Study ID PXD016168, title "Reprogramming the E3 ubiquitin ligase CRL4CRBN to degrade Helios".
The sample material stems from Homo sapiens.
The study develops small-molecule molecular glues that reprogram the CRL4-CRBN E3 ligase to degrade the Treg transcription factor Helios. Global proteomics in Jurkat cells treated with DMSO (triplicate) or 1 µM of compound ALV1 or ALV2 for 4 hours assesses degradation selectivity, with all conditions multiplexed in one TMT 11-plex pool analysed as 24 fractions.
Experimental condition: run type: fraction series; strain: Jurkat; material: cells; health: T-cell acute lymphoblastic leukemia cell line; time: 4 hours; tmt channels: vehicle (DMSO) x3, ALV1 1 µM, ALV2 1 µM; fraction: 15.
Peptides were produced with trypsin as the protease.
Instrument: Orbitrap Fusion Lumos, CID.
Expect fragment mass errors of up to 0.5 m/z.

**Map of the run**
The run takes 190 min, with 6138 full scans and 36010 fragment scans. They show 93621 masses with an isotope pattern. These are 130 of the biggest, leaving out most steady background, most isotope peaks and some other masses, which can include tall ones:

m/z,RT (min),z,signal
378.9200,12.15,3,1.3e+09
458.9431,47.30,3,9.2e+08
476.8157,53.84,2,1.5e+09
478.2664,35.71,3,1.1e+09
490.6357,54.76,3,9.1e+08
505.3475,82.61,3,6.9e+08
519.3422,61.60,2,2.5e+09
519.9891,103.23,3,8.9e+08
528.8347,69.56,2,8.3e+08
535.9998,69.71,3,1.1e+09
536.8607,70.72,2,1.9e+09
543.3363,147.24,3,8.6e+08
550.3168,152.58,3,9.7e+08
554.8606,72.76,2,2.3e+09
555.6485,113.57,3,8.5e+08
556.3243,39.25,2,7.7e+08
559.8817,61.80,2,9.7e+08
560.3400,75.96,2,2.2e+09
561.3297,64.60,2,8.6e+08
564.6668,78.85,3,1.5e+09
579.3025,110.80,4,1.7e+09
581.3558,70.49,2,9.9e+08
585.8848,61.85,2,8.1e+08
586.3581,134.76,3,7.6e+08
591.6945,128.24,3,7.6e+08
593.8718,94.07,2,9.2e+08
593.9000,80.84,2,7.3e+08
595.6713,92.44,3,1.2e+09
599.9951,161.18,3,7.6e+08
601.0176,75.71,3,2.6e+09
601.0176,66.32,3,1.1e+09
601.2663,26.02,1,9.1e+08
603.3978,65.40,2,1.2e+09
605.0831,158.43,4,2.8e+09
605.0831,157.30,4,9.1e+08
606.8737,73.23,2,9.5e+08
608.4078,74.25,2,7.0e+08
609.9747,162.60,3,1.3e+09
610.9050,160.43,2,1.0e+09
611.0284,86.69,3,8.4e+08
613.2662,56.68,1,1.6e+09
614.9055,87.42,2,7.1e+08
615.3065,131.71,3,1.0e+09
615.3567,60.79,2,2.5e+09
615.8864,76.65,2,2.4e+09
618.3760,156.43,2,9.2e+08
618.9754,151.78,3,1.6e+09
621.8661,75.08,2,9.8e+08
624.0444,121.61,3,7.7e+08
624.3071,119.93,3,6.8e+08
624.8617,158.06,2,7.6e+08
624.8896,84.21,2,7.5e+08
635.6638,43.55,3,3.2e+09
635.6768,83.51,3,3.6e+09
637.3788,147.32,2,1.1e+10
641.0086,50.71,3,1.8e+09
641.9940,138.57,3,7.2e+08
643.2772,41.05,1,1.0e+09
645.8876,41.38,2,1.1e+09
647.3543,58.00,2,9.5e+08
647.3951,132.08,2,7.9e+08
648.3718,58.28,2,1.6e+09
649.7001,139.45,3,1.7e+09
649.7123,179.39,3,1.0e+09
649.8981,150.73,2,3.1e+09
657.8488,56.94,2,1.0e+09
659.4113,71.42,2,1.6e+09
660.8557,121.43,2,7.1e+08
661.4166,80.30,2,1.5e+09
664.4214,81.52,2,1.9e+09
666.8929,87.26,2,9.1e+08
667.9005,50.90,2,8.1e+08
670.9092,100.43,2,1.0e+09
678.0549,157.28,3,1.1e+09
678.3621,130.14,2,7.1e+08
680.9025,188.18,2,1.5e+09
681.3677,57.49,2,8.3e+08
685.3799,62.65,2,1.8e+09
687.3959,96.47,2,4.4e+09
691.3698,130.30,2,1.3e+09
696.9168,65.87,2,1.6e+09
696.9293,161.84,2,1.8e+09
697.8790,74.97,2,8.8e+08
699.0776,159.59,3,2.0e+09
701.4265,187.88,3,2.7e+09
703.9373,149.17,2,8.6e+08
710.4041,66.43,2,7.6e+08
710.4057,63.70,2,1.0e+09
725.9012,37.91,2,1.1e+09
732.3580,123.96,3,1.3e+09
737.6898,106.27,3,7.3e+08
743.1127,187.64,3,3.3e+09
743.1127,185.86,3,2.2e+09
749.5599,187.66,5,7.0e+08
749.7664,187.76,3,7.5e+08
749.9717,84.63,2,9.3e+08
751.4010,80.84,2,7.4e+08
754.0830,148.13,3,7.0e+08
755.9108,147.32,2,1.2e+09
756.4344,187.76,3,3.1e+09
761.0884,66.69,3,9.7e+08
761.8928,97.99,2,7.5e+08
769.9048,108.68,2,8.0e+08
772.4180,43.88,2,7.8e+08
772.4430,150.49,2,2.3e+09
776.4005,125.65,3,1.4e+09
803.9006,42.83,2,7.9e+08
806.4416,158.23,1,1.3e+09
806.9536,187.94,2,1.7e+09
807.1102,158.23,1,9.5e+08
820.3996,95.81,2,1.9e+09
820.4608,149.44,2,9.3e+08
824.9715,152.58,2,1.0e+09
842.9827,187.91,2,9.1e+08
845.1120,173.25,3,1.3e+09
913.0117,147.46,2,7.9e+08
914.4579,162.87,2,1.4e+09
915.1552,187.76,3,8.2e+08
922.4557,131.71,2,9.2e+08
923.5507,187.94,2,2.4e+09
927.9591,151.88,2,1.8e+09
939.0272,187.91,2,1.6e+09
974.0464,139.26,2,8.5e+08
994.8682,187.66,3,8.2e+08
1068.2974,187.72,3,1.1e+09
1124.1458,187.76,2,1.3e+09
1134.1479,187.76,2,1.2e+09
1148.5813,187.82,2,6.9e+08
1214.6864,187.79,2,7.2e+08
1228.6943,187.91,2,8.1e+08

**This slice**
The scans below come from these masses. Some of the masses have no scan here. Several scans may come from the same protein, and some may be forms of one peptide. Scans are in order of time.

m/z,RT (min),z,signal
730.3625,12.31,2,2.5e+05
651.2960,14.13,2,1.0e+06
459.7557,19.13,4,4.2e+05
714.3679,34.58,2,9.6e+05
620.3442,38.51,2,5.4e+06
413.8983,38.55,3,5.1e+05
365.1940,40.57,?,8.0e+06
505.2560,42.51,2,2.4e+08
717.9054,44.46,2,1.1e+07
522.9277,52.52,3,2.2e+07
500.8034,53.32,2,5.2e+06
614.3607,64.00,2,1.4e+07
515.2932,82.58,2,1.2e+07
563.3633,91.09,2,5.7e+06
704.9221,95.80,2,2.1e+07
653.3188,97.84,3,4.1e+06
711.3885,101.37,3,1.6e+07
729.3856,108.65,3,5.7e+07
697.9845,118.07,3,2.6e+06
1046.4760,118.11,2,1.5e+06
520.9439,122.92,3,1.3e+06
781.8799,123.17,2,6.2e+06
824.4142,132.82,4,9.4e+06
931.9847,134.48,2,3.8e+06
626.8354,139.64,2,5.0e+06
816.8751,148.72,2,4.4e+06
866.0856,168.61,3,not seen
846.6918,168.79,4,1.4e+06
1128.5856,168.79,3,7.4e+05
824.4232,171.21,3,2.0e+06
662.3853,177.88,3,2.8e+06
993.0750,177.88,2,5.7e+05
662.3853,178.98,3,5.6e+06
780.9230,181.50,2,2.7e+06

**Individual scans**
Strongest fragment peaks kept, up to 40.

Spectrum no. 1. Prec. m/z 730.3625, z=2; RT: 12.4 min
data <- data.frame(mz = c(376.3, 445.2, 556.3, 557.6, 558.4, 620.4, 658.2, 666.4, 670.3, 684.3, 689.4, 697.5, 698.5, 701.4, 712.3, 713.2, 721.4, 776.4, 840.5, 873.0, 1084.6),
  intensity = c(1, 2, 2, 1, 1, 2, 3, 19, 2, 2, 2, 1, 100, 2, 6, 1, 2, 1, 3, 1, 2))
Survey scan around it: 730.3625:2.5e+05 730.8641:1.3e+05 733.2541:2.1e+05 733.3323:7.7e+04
Interpreted peaks: 840.5 y_5, 620.4 b_3
Best candidate: [+229.1629]-M[+15.9949]QDTSEM[+15.9949]K[+229.1629] - probable, 90%

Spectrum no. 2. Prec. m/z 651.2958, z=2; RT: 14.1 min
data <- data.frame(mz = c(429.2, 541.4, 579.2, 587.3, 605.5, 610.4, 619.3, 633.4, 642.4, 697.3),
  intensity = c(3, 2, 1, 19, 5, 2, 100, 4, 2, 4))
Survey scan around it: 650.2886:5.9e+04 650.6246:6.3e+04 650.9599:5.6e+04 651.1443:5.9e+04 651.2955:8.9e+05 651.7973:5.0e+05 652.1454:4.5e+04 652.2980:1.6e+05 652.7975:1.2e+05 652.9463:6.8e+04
Interpreted peaks: 697.3 y_6, 605.5 b_3, 587.3 b_3-H2O
Best candidate: [+229.1629]-M[+15.9949]IDM[+15.9949]GSAC[+57.0215]R - possible, 60%

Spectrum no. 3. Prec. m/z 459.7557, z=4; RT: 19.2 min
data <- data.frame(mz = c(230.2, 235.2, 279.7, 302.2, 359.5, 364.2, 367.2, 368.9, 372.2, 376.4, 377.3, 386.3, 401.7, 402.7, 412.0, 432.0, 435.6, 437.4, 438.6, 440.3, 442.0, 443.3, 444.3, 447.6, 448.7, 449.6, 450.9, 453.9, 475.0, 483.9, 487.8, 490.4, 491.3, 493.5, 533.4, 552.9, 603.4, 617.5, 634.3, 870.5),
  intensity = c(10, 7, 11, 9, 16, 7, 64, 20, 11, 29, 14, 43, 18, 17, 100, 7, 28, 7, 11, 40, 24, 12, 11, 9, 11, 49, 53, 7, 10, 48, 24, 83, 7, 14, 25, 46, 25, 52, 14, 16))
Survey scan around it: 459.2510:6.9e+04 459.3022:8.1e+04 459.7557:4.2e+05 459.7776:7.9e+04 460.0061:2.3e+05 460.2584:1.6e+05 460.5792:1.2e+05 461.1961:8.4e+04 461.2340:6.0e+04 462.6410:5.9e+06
Interpreted peaks: 376.4 y_1, 490.4 y_2, 603.4 y_3, 367.2 y_4++, 483.9 y_6++, 533.4 y_7++, 401.7 y_8+++, 493.5 y_11+++, 634.3 b_4, 386.3 b_5++, 870.5 b_6, 552.9 b_8++, 617.5 b_9++, 412.0 b_9+++, 449.6 b_10+++, 435.6 b_6++ or y_5++, 491.3 y_2 M+1
Best candidate: [+229.1629]-ETSSHVPHEINK[+229.1629] - confident, 99%

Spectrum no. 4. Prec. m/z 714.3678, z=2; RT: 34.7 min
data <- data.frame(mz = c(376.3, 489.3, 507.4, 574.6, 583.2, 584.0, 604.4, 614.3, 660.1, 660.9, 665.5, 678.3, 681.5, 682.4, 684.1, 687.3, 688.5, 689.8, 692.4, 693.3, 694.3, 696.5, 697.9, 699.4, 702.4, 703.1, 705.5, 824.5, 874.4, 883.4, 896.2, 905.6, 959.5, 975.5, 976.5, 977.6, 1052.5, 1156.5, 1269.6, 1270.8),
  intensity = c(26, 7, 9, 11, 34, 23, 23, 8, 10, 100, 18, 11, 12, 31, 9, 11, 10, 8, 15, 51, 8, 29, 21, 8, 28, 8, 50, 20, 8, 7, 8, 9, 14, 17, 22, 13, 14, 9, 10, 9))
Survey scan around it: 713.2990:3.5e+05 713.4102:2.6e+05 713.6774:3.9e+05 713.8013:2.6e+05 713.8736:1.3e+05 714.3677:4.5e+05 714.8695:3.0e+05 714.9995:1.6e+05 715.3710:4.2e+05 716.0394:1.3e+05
Interpreted peaks: 376.3 y_1, 507.4 y_2, 824.5 y_5, 604.4 b_3, 1052.5 b_7
Best candidate: [+229.1629]-MQDTSEMK[+229.1629] - confident, 98%

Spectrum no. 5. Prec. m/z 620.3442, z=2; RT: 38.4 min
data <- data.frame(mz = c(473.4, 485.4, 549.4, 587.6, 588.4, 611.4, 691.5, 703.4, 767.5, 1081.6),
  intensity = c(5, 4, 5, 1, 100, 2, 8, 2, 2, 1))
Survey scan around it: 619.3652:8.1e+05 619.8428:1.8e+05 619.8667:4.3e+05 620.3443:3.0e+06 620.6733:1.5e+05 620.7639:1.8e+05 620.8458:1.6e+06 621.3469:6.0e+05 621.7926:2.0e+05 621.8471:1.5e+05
Interpreted peaks: 473.4 y_2, 691.5 y_4, 549.4 b_3, 767.5 b_5
Best candidate: [+229.1629]-GM[+15.9949]DFAPK[+229.1629] - probable, 90%

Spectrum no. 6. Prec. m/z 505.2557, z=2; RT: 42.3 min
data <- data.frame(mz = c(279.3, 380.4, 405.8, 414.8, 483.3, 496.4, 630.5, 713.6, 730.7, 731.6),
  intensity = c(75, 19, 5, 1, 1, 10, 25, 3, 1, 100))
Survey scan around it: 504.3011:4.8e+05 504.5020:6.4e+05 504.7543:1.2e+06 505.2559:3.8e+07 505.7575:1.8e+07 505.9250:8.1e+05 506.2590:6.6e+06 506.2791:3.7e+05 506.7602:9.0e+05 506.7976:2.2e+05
Interpreted peaks: 279.3 y_2, 380.4 y_3, 630.5 b_4, 731.6 b_5, 713.6 b_5-H2O, 496.4 parent-H2O++
Best candidate: [+229.1629]-EDGVTPY - likely, 65%

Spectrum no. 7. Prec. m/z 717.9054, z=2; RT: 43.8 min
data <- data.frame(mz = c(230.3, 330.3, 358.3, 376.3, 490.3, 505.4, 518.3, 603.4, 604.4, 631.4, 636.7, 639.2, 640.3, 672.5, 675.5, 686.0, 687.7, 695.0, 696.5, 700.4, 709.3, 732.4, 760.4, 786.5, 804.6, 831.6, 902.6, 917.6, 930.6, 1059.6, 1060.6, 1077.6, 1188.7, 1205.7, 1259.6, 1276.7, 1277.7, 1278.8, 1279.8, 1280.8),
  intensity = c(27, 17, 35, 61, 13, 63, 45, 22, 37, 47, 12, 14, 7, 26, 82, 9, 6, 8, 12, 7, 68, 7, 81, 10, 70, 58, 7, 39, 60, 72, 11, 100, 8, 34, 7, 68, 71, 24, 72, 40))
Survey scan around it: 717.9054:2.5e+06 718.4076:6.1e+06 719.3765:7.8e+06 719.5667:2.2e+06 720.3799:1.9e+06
Interpreted peaks: 376.3 y_1, 505.4 y_2, 604.4 y_3, 675.5 y_4, 804.6 y_5, 917.6 y_6, 1077.6 y_7, 358.3 b_1, 518.3 b_2, 631.4 b_3, 760.4 b_4, 831.6 b_5, 930.6 b_6, 1059.6 b_7, 786.5 y_5-H2O, 330.3 a_1, 490.3 a_2, 603.4 a_3, 732.4 a_4, 902.6 a_6, 709.3 parent-H2O++
Best candidate: [+229.1629]-QC[+57.0215]IEAVEK[+229.1629] - confident, 99%

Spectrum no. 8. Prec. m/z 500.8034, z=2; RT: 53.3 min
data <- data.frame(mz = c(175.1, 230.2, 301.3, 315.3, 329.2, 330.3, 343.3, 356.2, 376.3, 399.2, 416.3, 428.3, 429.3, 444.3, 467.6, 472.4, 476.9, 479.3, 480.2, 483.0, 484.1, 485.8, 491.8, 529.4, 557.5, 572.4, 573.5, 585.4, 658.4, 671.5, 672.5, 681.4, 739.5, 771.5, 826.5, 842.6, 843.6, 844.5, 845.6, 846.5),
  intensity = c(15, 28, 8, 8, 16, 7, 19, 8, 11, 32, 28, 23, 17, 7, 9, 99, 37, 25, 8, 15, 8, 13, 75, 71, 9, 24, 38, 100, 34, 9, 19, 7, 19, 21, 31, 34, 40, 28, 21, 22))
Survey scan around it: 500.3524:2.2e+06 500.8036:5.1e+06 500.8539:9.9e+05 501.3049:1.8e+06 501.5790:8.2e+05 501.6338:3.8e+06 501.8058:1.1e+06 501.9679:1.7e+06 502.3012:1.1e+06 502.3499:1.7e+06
Interpreted peaks: 175.1 y_1, 416.3 y_4, 529.4 y_5, 658.4 y_6, 343.3 b_1, 472.4 b_2, 585.4 b_3, 739.5 b_5, 826.5 b_6, 301.3 y_3-H2O, 399.2 y_4-NH3, 315.3 a_1, 444.3 a_2, 557.5 a_3, 491.8 parent-H2O++
Best candidate: [+229.1629]-LEIPGSR - probable, 85%; alternatively [+229.1629]-LELPGSR - unlikely, 10%

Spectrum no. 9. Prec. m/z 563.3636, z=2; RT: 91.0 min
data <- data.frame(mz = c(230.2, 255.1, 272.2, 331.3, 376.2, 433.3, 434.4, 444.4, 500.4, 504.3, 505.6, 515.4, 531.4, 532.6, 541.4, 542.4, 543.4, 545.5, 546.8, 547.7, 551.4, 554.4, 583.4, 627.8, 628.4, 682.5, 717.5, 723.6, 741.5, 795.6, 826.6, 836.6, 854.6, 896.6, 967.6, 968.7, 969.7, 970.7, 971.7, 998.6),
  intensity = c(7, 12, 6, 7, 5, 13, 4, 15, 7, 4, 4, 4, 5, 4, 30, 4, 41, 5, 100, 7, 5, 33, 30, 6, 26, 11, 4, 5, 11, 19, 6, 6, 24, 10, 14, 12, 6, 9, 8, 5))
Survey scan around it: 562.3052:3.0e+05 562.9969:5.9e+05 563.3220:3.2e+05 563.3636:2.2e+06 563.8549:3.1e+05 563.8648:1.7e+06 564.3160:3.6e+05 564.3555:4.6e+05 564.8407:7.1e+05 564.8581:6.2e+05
Interpreted peaks: 272.2 y_2, 583.4 y_5, 682.5 y_6, 795.6 y_7, 331.3 b_1, 444.4 b_2, 543.4 b_3, 741.5 b_5, 854.6 b_6, 255.1 y_2-NH3, 723.6 b_5-H2O, 836.6 b_6-H2O, 515.4 a_3, 826.6 a_6, 554.4 parent-H2O++
Best candidate: [+229.1629]-TLVPTIPR - confident, 99%

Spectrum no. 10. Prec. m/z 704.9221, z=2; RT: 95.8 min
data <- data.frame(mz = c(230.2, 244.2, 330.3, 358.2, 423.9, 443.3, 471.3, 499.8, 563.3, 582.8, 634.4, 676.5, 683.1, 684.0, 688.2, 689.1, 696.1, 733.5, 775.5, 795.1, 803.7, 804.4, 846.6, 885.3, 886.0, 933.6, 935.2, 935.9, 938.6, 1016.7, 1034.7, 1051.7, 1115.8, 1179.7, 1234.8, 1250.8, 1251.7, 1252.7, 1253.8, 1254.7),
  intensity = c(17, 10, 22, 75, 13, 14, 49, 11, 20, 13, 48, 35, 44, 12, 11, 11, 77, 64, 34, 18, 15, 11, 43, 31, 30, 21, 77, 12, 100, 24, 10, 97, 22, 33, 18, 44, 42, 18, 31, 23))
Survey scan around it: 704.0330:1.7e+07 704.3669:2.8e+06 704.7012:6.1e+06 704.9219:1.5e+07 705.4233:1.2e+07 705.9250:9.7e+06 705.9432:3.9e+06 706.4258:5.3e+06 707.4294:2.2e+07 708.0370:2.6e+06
Interpreted peaks: 563.3 y_5, 676.5 y_6, 775.5 y_7, 938.6 y_8, 1051.7 y_9, 358.2 b_1, 471.3 b_2, 634.4 b_3, 733.5 b_4, 846.6 b_5, 933.6 b_6, 1034.7 b_7, 1234.8 b_9, 1016.7 b_7-H2O, 1115.8 b_8-H2O, 330.3 a_1, 443.3 a_2, 696.1 parent-H2O++
Best candidate: [+229.1629]-QIYVISTVTR - confident, 99%

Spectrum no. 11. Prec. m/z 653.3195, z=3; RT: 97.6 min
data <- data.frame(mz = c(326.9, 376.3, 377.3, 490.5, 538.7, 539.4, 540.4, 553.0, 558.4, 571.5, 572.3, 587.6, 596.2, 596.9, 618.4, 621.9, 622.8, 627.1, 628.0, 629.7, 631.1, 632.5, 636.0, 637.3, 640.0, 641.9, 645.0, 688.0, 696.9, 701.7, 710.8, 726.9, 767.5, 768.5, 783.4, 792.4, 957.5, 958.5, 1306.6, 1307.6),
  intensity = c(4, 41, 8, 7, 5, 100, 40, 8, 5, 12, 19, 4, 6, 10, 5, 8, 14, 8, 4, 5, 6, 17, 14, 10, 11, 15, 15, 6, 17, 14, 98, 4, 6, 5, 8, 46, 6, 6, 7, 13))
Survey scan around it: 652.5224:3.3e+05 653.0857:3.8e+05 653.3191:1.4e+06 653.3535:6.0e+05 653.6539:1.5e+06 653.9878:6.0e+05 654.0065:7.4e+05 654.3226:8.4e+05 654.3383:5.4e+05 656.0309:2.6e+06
Interpreted peaks: 376.3 y_1, 539.4 y_2, 326.9 y_3++, 767.5 y_4, 696.9 y_9++, 957.5 b_8, 553.0 b_9++, 596.2 b_10++, 1306.6 b_11, 688.0 y_9-H2O++, 571.5 y_12-H2O+++, 645.0 b_11-H2O++, 701.7 b_12-H2O++, 377.3 y_1 M+1, 540.4 y_2 M+1
Best candidate: DLISHDEM[+15.9949]FSDIYK[+229.1629] - confident, 98%

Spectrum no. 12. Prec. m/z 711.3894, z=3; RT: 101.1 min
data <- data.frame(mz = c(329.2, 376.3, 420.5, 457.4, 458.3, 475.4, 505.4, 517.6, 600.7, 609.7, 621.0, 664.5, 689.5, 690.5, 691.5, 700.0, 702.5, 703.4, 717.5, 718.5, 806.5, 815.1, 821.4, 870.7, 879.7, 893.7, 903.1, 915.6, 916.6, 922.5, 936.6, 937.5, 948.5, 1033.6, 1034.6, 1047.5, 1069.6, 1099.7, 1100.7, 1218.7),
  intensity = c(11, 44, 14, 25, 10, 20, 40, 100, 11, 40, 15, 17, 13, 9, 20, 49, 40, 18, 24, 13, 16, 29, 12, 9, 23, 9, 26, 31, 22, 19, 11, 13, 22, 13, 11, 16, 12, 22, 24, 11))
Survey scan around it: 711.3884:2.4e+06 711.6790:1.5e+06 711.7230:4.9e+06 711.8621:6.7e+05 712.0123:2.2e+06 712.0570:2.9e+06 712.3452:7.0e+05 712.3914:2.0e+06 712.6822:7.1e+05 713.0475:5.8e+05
Interpreted peaks: 329.2 y_3, 702.5 y_6, 420.5 y_7++, 936.6 y_8, 1033.6 y_9, 517.6 y_9++, 609.7 y_11++, 457.4 b_2, 717.5 b_4, 915.6 b_6, 1099.7 b_8, 893.7 b_14-H2O++, 689.5 a_4, 458.3 b_2 M+1, 703.4 y_6 M+1, 718.5 b_4 M+1, 916.6 b_6 M+1
Best candidate: [+229.1629]-LNPYPTPSPPHPLYPGR - confident, 99%

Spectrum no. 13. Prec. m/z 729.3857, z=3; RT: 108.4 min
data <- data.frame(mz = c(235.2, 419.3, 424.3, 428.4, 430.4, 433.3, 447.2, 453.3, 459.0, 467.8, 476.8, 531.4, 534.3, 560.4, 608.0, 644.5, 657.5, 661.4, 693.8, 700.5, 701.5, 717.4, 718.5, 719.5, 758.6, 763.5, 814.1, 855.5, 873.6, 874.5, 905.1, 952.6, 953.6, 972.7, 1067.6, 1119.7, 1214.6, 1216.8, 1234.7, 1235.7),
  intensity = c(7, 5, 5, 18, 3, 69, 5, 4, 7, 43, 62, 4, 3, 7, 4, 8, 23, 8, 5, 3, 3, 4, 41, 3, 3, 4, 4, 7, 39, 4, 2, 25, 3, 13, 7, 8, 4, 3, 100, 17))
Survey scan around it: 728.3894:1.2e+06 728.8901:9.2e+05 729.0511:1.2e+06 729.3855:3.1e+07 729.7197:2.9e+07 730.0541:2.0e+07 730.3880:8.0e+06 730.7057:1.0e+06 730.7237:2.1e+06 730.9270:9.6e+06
Interpreted peaks: 447.2 y_5, 560.4 y_6, 661.4 y_7, 718.5 y_8, 428.4 y_9++, 952.6 y_10, 476.8 y_10++, 1067.6 y_11, 534.3 y_11++, 1214.6 y_12, 608.0 y_12++, 430.4 b_2, 531.4 b_3, 644.5 b_4, 701.5 b_5, 758.6 b_6, 873.6 b_7, 972.7 b_8, 1119.7 b_9, 1234.7 b_10, 814.1 b_14++, 700.5 y_8-H2O, 467.8 y_10-H2O++, 905.1 b_16-H2O++, 657.5 y_13++ or b_11-H2O++, 719.5 y_8 M+1, 874.5 b_7 M+1, 953.6 y_10 M+1, 1235.7 b_10 M+1
Best candidate: [+229.1629]-TVTLGGDVFDPHGTLSGGAR - confident, 99%

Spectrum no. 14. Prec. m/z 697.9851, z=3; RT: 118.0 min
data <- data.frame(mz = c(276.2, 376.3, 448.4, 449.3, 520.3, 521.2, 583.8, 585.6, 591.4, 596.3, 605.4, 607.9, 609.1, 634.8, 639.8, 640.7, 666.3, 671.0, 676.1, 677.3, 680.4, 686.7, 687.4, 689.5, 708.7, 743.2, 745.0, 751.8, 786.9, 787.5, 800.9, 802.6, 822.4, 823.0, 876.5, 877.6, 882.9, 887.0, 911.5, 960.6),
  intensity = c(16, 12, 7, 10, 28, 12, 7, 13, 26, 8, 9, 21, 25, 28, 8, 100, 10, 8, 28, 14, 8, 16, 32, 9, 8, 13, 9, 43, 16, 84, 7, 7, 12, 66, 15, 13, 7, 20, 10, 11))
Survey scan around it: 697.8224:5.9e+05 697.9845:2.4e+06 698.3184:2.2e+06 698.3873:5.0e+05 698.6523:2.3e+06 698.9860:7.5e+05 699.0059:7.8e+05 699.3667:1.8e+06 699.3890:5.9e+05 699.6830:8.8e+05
Interpreted peaks: 605.4 y_5, 609.1 y_10++, 751.8 y_12++, 786.9 y_13++, 822.4 y_14++, 640.7 y_16+++, 449.3 b_3, 520.3 b_4, 876.5 b_7, 591.4 b_5 or y_15+++, 521.2 b_4 M+1
Best candidate: [+42.0106]-MFQAAERPQEWAM[+15.9949]EGPR - probable, 90%

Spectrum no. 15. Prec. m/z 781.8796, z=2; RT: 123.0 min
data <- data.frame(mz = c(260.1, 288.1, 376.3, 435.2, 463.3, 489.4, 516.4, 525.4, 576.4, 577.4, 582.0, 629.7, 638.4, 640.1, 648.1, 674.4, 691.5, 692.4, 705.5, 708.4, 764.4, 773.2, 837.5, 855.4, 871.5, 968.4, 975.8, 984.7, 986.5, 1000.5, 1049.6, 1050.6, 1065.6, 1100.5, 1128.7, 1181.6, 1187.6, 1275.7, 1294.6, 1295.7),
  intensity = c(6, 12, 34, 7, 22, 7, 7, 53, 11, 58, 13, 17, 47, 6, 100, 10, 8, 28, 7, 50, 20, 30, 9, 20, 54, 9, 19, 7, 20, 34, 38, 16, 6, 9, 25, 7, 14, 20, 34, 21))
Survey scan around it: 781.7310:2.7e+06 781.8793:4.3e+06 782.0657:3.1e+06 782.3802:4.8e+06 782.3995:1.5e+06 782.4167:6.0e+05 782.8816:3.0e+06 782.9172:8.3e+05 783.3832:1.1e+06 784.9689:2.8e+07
Interpreted peaks: 376.3 y_1, 463.3 y_2, 577.4 y_3, 708.4 y_4, 871.5 y_5, 1000.5 y_6, 1128.7 y_7, 1275.7 y_8, 638.4 y_8++, 288.1 b_2, 435.2 b_3, 692.4 b_5, 855.4 b_6, 986.5 b_7, 1100.5 b_8, 1187.6 b_9, 691.5 y_4-NH3, 674.4 b_5-H2O, 837.5 b_6-H2O, 968.4 b_7-H2O, 260.1 a_2, 773.2 parent-H2O++
Best candidate: TWFQEYMNSK[+229.1629] - confident, 99%

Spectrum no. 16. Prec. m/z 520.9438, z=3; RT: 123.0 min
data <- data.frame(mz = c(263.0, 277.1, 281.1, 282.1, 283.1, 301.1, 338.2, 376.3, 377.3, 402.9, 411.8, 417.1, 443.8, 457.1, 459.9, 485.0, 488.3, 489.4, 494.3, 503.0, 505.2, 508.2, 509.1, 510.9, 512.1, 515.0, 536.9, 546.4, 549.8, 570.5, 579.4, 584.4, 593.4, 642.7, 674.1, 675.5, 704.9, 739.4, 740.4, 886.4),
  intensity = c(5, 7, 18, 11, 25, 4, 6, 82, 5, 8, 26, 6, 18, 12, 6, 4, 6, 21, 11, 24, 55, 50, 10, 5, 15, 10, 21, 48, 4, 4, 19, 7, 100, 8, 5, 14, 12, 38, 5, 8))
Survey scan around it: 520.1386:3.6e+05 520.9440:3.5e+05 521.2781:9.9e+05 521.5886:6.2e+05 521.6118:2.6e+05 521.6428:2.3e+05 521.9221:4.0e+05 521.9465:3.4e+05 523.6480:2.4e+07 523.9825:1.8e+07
Interpreted peaks: nothing assigned
Best candidate: not identified

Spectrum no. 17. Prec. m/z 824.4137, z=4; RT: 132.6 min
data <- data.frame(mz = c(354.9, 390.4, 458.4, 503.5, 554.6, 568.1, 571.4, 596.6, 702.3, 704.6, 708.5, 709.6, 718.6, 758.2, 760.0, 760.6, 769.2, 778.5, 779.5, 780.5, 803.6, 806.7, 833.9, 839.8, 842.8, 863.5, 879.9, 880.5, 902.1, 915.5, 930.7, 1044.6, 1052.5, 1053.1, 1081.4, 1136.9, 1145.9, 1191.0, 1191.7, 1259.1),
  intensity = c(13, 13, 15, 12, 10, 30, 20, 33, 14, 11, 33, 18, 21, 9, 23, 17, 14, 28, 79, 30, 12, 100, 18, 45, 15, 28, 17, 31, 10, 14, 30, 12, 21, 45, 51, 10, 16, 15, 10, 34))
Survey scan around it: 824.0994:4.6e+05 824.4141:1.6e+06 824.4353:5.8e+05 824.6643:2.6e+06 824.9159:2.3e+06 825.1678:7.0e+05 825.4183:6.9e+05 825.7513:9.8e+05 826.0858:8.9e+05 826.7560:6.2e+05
Interpreted peaks: 778.5 y_5, 915.5 y_6, 1044.6 y_7, 806.7 y_13++, 879.9 y_14++, 930.7 y_15++, 1052.5 y_17++, 702.3 y_17+++, 1081.4 y_18++, 1145.9 y_19++, 863.5 y_22+++, 458.4 b_2, 571.4 b_3, 708.5 b_4, 354.9 b_4++, 779.5 b_5, 390.4 b_5++, 503.5 b_7++, 568.1 b_8++, 1191.7 b_9, 596.6 b_9++, 718.6 b_11++, 769.2 b_12++, 842.8 b_13++, 1191.0 b_20++, 902.1 b_23+++, 758.2 y_12++ or y_19-H2O+++, 839.8 y_21+++ or b_21+++, 709.6 b_4 M+1, 780.5 b_5 M+1
Best candidate: [+229.1629]-DLLHAPEEGPFTFPNGEAVEHGEESK[+229.1629] - confident, 99%

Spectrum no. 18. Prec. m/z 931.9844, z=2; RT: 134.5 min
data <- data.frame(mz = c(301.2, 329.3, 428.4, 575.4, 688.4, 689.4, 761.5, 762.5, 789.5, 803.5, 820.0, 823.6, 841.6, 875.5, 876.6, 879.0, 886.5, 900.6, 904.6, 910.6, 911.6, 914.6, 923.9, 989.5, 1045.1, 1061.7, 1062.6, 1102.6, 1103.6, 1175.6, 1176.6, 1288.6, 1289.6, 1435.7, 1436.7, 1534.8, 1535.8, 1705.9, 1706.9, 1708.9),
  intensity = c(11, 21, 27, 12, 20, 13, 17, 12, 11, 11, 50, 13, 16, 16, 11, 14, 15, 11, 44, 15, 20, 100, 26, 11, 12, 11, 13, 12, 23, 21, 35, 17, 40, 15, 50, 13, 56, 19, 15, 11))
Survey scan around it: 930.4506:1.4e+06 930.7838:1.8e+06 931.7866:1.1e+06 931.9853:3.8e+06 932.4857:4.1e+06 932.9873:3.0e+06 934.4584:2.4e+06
Interpreted peaks: 688.4 y_6, 1102.6 y_9, 1288.6 y_11, 1435.7 y_12, 1534.8 y_13, 329.3 b_1, 428.4 b_2, 575.4 b_3, 761.5 b_5, 875.5 b_6, 1061.7 b_7, 1175.6 b_8, 301.2 a_1, 876.6 b_6 M+1
Best candidate: [+229.1629]-VVFGENWNPSETVR - confident, 99%

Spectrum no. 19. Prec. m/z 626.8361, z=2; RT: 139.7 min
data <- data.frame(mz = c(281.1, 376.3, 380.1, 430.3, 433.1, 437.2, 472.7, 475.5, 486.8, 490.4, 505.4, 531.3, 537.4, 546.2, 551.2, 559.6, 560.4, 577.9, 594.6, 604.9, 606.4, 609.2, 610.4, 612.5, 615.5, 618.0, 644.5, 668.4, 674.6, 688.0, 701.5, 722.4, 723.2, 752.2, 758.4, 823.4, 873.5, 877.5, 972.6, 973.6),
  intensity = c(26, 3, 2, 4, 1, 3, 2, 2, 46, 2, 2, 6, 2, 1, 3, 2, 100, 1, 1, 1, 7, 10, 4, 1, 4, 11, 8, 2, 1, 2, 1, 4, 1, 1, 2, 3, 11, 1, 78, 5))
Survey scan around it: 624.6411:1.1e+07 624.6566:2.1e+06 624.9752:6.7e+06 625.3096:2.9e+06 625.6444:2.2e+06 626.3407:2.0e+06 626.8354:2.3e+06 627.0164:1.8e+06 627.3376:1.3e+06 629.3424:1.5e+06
Against scan 13, this peptide measures about 933.48 Da lighter. Recurring here: that scan's b_2, b_3, b_4, b_6, b_7 and b_8. Shifted by that mass: that scan's y_12 to 281.1 (y_2 here).
Interpreted peaks: 281.1 y_2, 609.2 y_6, 722.4 y_7, 823.4 y_8, 430.3 b_2, 531.3 b_3, 644.5 b_4, 758.4 b_6, 873.5 b_7, 972.6 b_8, 618.0 parent-H2O++, 610.4 y_6 M+1, 973.6 b_8 M+1
Best candidate: [+229.1629]-TVTLGGDVFD - confident, 99%

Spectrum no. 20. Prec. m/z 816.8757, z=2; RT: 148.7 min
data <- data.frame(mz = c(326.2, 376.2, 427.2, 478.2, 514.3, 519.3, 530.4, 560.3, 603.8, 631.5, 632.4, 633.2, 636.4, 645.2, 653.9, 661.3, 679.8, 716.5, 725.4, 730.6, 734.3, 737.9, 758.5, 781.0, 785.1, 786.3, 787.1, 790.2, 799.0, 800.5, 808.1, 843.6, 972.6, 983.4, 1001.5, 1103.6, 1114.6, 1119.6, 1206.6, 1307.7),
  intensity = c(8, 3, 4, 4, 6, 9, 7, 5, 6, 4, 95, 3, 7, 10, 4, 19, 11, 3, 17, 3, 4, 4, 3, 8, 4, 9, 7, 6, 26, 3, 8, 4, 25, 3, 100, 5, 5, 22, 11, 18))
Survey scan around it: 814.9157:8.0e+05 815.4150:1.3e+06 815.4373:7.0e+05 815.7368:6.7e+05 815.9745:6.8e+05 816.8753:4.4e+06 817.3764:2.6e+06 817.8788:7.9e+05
Interpreted peaks: 326.2 y_2, 427.2 y_3, 514.3 y_4, 661.3 y_5, 1001.5 y_9, 1114.6 y_10, 519.3 b_3, 632.4 b_4, 786.3 b_6, 843.6 b_7, 972.6 b_8, 1119.6 b_9, 1206.6 b_10, 1307.7 b_11, 983.4 y_9-H2O, 376.2 a_2, 758.5 a_6, 808.1 parent-H2O++
Best candidate: [+229.1629]-SSDLPGGEFSTC[+57.0215]F - confident, 99%

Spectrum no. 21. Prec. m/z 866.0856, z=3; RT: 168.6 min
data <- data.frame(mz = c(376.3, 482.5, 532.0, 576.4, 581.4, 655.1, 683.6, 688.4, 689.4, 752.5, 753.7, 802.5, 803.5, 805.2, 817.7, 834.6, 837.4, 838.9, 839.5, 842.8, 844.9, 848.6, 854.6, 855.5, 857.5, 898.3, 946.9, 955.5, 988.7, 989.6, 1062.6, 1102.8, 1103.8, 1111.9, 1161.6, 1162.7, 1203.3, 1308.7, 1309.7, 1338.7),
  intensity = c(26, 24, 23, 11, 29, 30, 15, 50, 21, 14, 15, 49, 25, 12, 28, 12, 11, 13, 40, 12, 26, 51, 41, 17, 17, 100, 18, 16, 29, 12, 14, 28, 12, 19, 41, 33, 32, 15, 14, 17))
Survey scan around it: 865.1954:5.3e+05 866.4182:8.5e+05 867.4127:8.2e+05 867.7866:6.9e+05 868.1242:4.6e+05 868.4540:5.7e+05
Compared with scan 18, this peptide measures about 733.28 Da heavier. Shared peaks include scan 18's y_6. Shifted by that mass: that scan's b_1 to 1062.6 (b_7 here), b_2 to 1161.6 (b_8 here), b_3 to 1308.7 (b_9 here).
Interpreted peaks: 688.4 y_6, 802.5 y_7, 988.7 y_8, 817.7 y_14++, 482.5 b_6++, 1062.6 b_7, 532.0 b_7++, 1161.6 b_8, 581.4 b_8++, 1308.7 b_9, 655.1 b_9++, 683.6 b_10++, 805.2 b_12++, 898.3 b_13++, 1111.9 b_17++, 1102.8 b_17-H2O++ or y_9, 689.4 y_6 M+1, 803.5 y_7 M+1, 989.6 y_8 M+1, 1162.7 b_8 M+1, 1309.7 b_9 M+1
Best candidate: [+229.1629]-LEC[+57.0215]SPM[+15.9949]VVFGENWNPSETVR - probable, 90%

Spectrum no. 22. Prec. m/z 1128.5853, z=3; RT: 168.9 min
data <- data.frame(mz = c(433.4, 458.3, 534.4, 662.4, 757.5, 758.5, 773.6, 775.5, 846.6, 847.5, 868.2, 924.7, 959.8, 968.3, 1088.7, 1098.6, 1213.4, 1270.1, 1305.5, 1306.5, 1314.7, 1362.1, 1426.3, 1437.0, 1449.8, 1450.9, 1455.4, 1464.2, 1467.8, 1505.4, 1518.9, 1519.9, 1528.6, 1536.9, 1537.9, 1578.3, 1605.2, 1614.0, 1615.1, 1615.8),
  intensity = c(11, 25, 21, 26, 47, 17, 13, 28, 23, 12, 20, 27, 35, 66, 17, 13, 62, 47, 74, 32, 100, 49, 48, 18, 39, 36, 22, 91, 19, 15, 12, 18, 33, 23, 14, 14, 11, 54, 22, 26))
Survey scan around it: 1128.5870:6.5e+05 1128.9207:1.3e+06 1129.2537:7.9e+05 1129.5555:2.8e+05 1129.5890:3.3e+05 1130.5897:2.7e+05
Interpreted peaks: 433.4 y_2, 534.4 y_3, 662.4 y_4, 775.5 y_5, 846.6 y_6, 959.8 y_7, 1088.7 y_8, 1449.8 y_11, 1536.9 y_12, 1314.7 y_20++, 1464.2 y_23++, 1528.6 y_24++, 458.3 b_2, 757.5 b_5, 868.2 b_12++, 924.7 b_13++, 968.3 b_14++, 1213.4 b_18++, 1305.5 b_20++, 1362.1 b_21++, 1518.9 y_12-H2O, 847.5 y_6 M+1, 1450.9 y_11 M+1, 1537.9 y_12 M+1
Best candidate: [+229.1629]-VEPSDRYPQC[+57.0215]LC[+57.0215]LSPTYELALQTGK[+229.1629] - confident, 99%

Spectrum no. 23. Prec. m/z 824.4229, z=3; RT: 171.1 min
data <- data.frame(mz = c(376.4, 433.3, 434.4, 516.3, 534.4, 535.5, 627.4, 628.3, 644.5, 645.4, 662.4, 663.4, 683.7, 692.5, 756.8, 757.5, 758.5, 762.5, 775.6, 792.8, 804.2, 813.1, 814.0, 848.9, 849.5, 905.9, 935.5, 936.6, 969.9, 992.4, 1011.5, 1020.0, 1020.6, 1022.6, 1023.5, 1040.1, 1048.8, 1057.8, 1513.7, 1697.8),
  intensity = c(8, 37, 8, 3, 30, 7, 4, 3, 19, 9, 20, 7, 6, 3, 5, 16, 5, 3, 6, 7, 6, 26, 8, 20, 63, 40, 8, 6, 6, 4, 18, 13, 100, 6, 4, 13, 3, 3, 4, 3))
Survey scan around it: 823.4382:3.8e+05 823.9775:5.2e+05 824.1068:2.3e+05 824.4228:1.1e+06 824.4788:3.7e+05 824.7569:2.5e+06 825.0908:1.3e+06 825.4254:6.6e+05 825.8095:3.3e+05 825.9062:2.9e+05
Against scan 22, this peptide measures about 912.49 Da lighter. The peaks in common include scan 22's y_2, y_3 and y_5. Shifted by that mass, divided by the ion's charge: that scan's b_18++ to 756.8 (b_12++ here), b_20++ to 848.9 (b_14++ here).
Interpreted peaks: 376.4 y_1, 433.3 y_2, 534.4 y_3, 775.6 y_5, 935.5 b_7, 1022.6 b_8, 692.5 b_11++, 756.8 b_12++, 848.9 b_14++, 1020.0 b_17++, 1048.8 b_18++, 516.3 y_3-H2O, 644.5 y_4-H2O, 757.5 y_5-H2O, 662.4 y_4 or b_5, 905.9 y_14++ or b_15++, 1011.5 b_17-H2O++ or b_17-NH3++, 434.4 y_2 M+1, 535.5 y_3 M+1, 758.5 y_5-H2O M+1, 936.6 b_7 M+1, 1023.5 b_8 M+1
Best candidate: YPQC[+57.0215]LC[+57.0215]LSPTYELALQTGK[+229.1629] - probable, 90%

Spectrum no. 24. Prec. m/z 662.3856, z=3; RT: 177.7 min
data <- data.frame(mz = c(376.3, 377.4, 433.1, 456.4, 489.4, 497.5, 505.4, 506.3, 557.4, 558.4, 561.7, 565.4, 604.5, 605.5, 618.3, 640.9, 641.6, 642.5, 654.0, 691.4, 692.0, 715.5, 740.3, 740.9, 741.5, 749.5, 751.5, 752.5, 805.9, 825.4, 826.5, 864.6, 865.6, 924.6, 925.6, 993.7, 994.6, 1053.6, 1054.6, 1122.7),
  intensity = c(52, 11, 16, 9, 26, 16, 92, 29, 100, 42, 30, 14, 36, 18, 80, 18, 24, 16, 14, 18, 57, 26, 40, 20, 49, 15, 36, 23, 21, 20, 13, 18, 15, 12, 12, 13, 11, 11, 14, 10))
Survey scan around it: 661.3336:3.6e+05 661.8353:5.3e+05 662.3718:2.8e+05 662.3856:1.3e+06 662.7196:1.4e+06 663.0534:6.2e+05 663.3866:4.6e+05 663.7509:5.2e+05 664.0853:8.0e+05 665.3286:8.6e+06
Interpreted peaks: 376.3 y_1, 505.4 y_2, 604.5 y_3, 557.4 b_3, 993.7 b_7, 497.5 b_7++, 691.4 b_10++, 740.9 b_11++, 433.1 b_6++ or y_5++, 561.7 y_7++ or b_8++, 618.3 y_8++ or b_9++, 751.5 y_4 or b_5, 864.6 y_5 or b_6, 377.4 y_1 M+1, 506.3 y_2 M+1, 558.4 b_3 M+1, 605.5 y_3 M+1, 994.6 b_7 M+1
Best candidate: [+229.1629]-DVIPPLEQLM[+15.9949]VEK[+229.1629] - confident, 99%

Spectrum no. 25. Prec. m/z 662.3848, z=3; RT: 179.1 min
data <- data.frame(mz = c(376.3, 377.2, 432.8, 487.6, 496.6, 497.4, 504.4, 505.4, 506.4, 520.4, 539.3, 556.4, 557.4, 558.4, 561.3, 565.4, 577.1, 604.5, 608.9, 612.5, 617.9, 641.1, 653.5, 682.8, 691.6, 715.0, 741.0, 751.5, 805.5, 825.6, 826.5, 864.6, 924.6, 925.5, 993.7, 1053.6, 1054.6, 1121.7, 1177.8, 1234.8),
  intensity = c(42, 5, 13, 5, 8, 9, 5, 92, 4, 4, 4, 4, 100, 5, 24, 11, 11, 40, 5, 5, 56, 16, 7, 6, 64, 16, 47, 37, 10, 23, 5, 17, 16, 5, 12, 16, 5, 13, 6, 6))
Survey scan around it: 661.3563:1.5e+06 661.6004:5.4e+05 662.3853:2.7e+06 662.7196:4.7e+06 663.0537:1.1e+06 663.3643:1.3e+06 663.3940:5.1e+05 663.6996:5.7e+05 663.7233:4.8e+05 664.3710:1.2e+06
Same precursor as scan 24. The peaks in common include that scan's b_3, b_7, b_7++, b_10++, b_11++, y_1, y_2 and y_3.
Interpreted peaks: 376.3 y_1, 505.4 y_2, 604.5 y_3, 496.6 y_6++, 715.0 y_10++, 557.4 b_3, 993.7 b_7, 497.4 b_7++, 691.6 b_10++, 741.0 b_11++, 805.5 b_12++, 539.3 b_3-H2O, 432.8 b_6++ or y_5++, 561.3 y_7++ or b_8++, 617.9 y_8++ or b_9++, 751.5 y_4 or b_5, 864.6 y_5 or b_6, 1121.7 y_7 or b_8, 377.2 y_1 M+1, 506.4 y_2 M+1, 558.4 b_3 M+1
Best candidate: [+229.1629]-DVIPPLEQLM[+15.9949]VEK[+229.1629] - confident, 99%

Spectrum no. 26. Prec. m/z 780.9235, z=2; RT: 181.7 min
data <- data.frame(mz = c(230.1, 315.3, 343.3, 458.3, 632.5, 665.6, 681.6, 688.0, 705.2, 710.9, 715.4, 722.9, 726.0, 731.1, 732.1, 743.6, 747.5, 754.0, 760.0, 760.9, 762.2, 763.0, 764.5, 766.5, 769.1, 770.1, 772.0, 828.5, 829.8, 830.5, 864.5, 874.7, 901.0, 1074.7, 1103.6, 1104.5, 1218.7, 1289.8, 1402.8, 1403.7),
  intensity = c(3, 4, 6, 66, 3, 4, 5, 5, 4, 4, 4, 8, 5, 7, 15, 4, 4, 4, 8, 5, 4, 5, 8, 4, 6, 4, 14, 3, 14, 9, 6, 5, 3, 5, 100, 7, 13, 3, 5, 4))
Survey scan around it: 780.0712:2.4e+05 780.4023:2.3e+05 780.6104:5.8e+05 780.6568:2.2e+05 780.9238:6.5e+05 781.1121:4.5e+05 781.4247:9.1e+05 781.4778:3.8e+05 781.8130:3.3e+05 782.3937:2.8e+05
Interpreted peaks: 1103.6 y_10, 1218.7 y_11, 343.3 b_1, 458.3 b_2, 828.5 b_5, 1074.7 b_7, 1289.8 b_10, 715.4 y_7-H2O, 315.3 a_1, 772.0 parent-H2O++, 1104.5 y_10 M+1
Best candidate: [+229.1629]-IDPWSFVSAGPR - likely, 70%

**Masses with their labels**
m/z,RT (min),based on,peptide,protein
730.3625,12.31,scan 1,[+229.1629]-M[+15.9949]QDTSEM[+15.9949]K[+229.1629],UTRN
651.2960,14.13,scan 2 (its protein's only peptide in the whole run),[+229.1629]-M[+15.9949]IDM[+15.9949]GSAC[+57.0215]R (uncertain),"KIF2C, if the peptide is right (rests on one peptide)"
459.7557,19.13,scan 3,[+229.1629]-ETSSHVPHEINK[+229.1629],RASGRP1
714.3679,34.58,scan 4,[+229.1629]-MQDTSEMK[+229.1629],UTRN
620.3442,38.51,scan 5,[+229.1629]-GM[+15.9949]DFAPK[+229.1629],SKIC2
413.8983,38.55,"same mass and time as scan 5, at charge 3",[+229.1629]-GM[+15.9949]DFAPK[+229.1629],SKIC2
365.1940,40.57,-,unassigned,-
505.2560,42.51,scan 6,[+229.1629]-EDGVTPY (uncertain),"TPT1, if the peptide is right"
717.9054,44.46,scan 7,[+229.1629]-QC[+57.0215]IEAVEK[+229.1629],ARHGAP15
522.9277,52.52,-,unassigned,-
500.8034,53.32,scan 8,[+229.1629]-LEIPGSR,TJAP1 (or a close relative)
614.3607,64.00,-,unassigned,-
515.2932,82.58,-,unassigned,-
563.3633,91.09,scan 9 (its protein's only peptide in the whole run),[+229.1629]-TLVPTIPR,ULK1 (rests on one peptide)
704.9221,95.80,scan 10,[+229.1629]-QIYVISTVTR,SKIC2
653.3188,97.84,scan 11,DLISHDEM[+15.9949]FSDIYK[+229.1629],TPT1
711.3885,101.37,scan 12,[+229.1629]-LNPYPTPSPPHPLYPGR,TJAP1
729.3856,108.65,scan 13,[+229.1629]-TVTLGGDVFDPHGTLSGGAR,SMC2
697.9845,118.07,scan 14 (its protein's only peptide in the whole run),[+42.0106]-MFQAAERPQEWAM[+15.9949]EGPR,NFKBIA (rests on one peptide)
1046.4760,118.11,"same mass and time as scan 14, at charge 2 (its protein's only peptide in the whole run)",[+42.0106]-MFQAAERPQEWAM[+15.9949]EGPR,NFKBIA (rests on one peptide)
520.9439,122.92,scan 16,unassigned,-
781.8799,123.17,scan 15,TWFQEYMNSK[+229.1629],NUP93
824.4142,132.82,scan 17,[+229.1629]-DLLHAPEEGPFTFPNGEAVEHGEESK[+229.1629],RASGRP1
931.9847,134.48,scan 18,[+229.1629]-VVFGENWNPSETVR,SMYD2
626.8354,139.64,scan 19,[+229.1629]-TVTLGGDVFD,SMC2
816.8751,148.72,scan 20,[+229.1629]-SSDLPGGEFSTC[+57.0215]F,OAS2
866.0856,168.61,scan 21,[+229.1629]-LEC[+57.0215]SPM[+15.9949]VVFGENWNPSETVR,SMYD2
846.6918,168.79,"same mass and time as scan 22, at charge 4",[+229.1629]-VEPSDRYPQC[+57.0215]LC[+57.0215]LSPTYELALQTGK[+229.1629],DDX19A
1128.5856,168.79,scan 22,[+229.1629]-VEPSDRYPQC[+57.0215]LC[+57.0215]LSPTYELALQTGK[+229.1629],DDX19A
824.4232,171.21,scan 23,YPQC[+57.0215]LC[+57.0215]LSPTYELALQTGK[+229.1629],DDX19A (or a close relative)
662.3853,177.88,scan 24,[+229.1629]-DVIPPLEQLM[+15.9949]VEK[+229.1629],ARHGAP15
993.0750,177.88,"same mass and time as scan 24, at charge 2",[+229.1629]-DVIPPLEQLM[+15.9949]VEK[+229.1629],ARHGAP15
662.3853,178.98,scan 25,[+229.1629]-DVIPPLEQLM[+15.9949]VEK[+229.1629],ARHGAP15
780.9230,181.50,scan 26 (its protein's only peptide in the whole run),[+229.1629]-IDPWSFVSAGPR (uncertain),"MAP3K11, if the peptide is right (rests on one peptide)"

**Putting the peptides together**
- Scans 3 and 17: 2 peptides of RAS guanyl-releasing protein 1 (RASGRP1, O95267). These scans cover residues 311-322 and 621-646 of its 797 residues.
- Scans 5 and 10: 2 peptides of Superkiller complex protein 2 (SKIC2, Q15477). These scans cover residues 193-199 and 474-483 of its 1246 residues.
- Scans 7, 24 and 25: 2 peptides of Rho GTPase-activating protein 15 (ARHGAP15, Q53QZ3). These scans cover residues 70-82 and 300-307 of its 475 residues.
- Scans 8 and 12: 2 peptides of Tight junction-associated protein 1 (TJAP1, Q5JTD0). These scans cover residues 23-29 and 313-329 of its 557 residues. 1 of the peptides could also come from a close relative.
- Scans 13 and 19: 2 peptides of Structural maintenance of chromosomes protein 2 (SMC2, O95347). These scans cover residues 649-668 of its 1197 residues.
- Scans 18 and 21: 2 peptides of N-lysine methyltransferase SMYD2 (SMYD2, Q9NRG4). These scans cover residues 88-107 of its 433 residues.
- Scans 22 and 23: 2 peptides of ATP-dependent RNA helicase DDX19A (DDX19A, Q9NUU7). These scans cover residues 155-179 of its 478 residues. 1 of the peptides could also come from a close relative.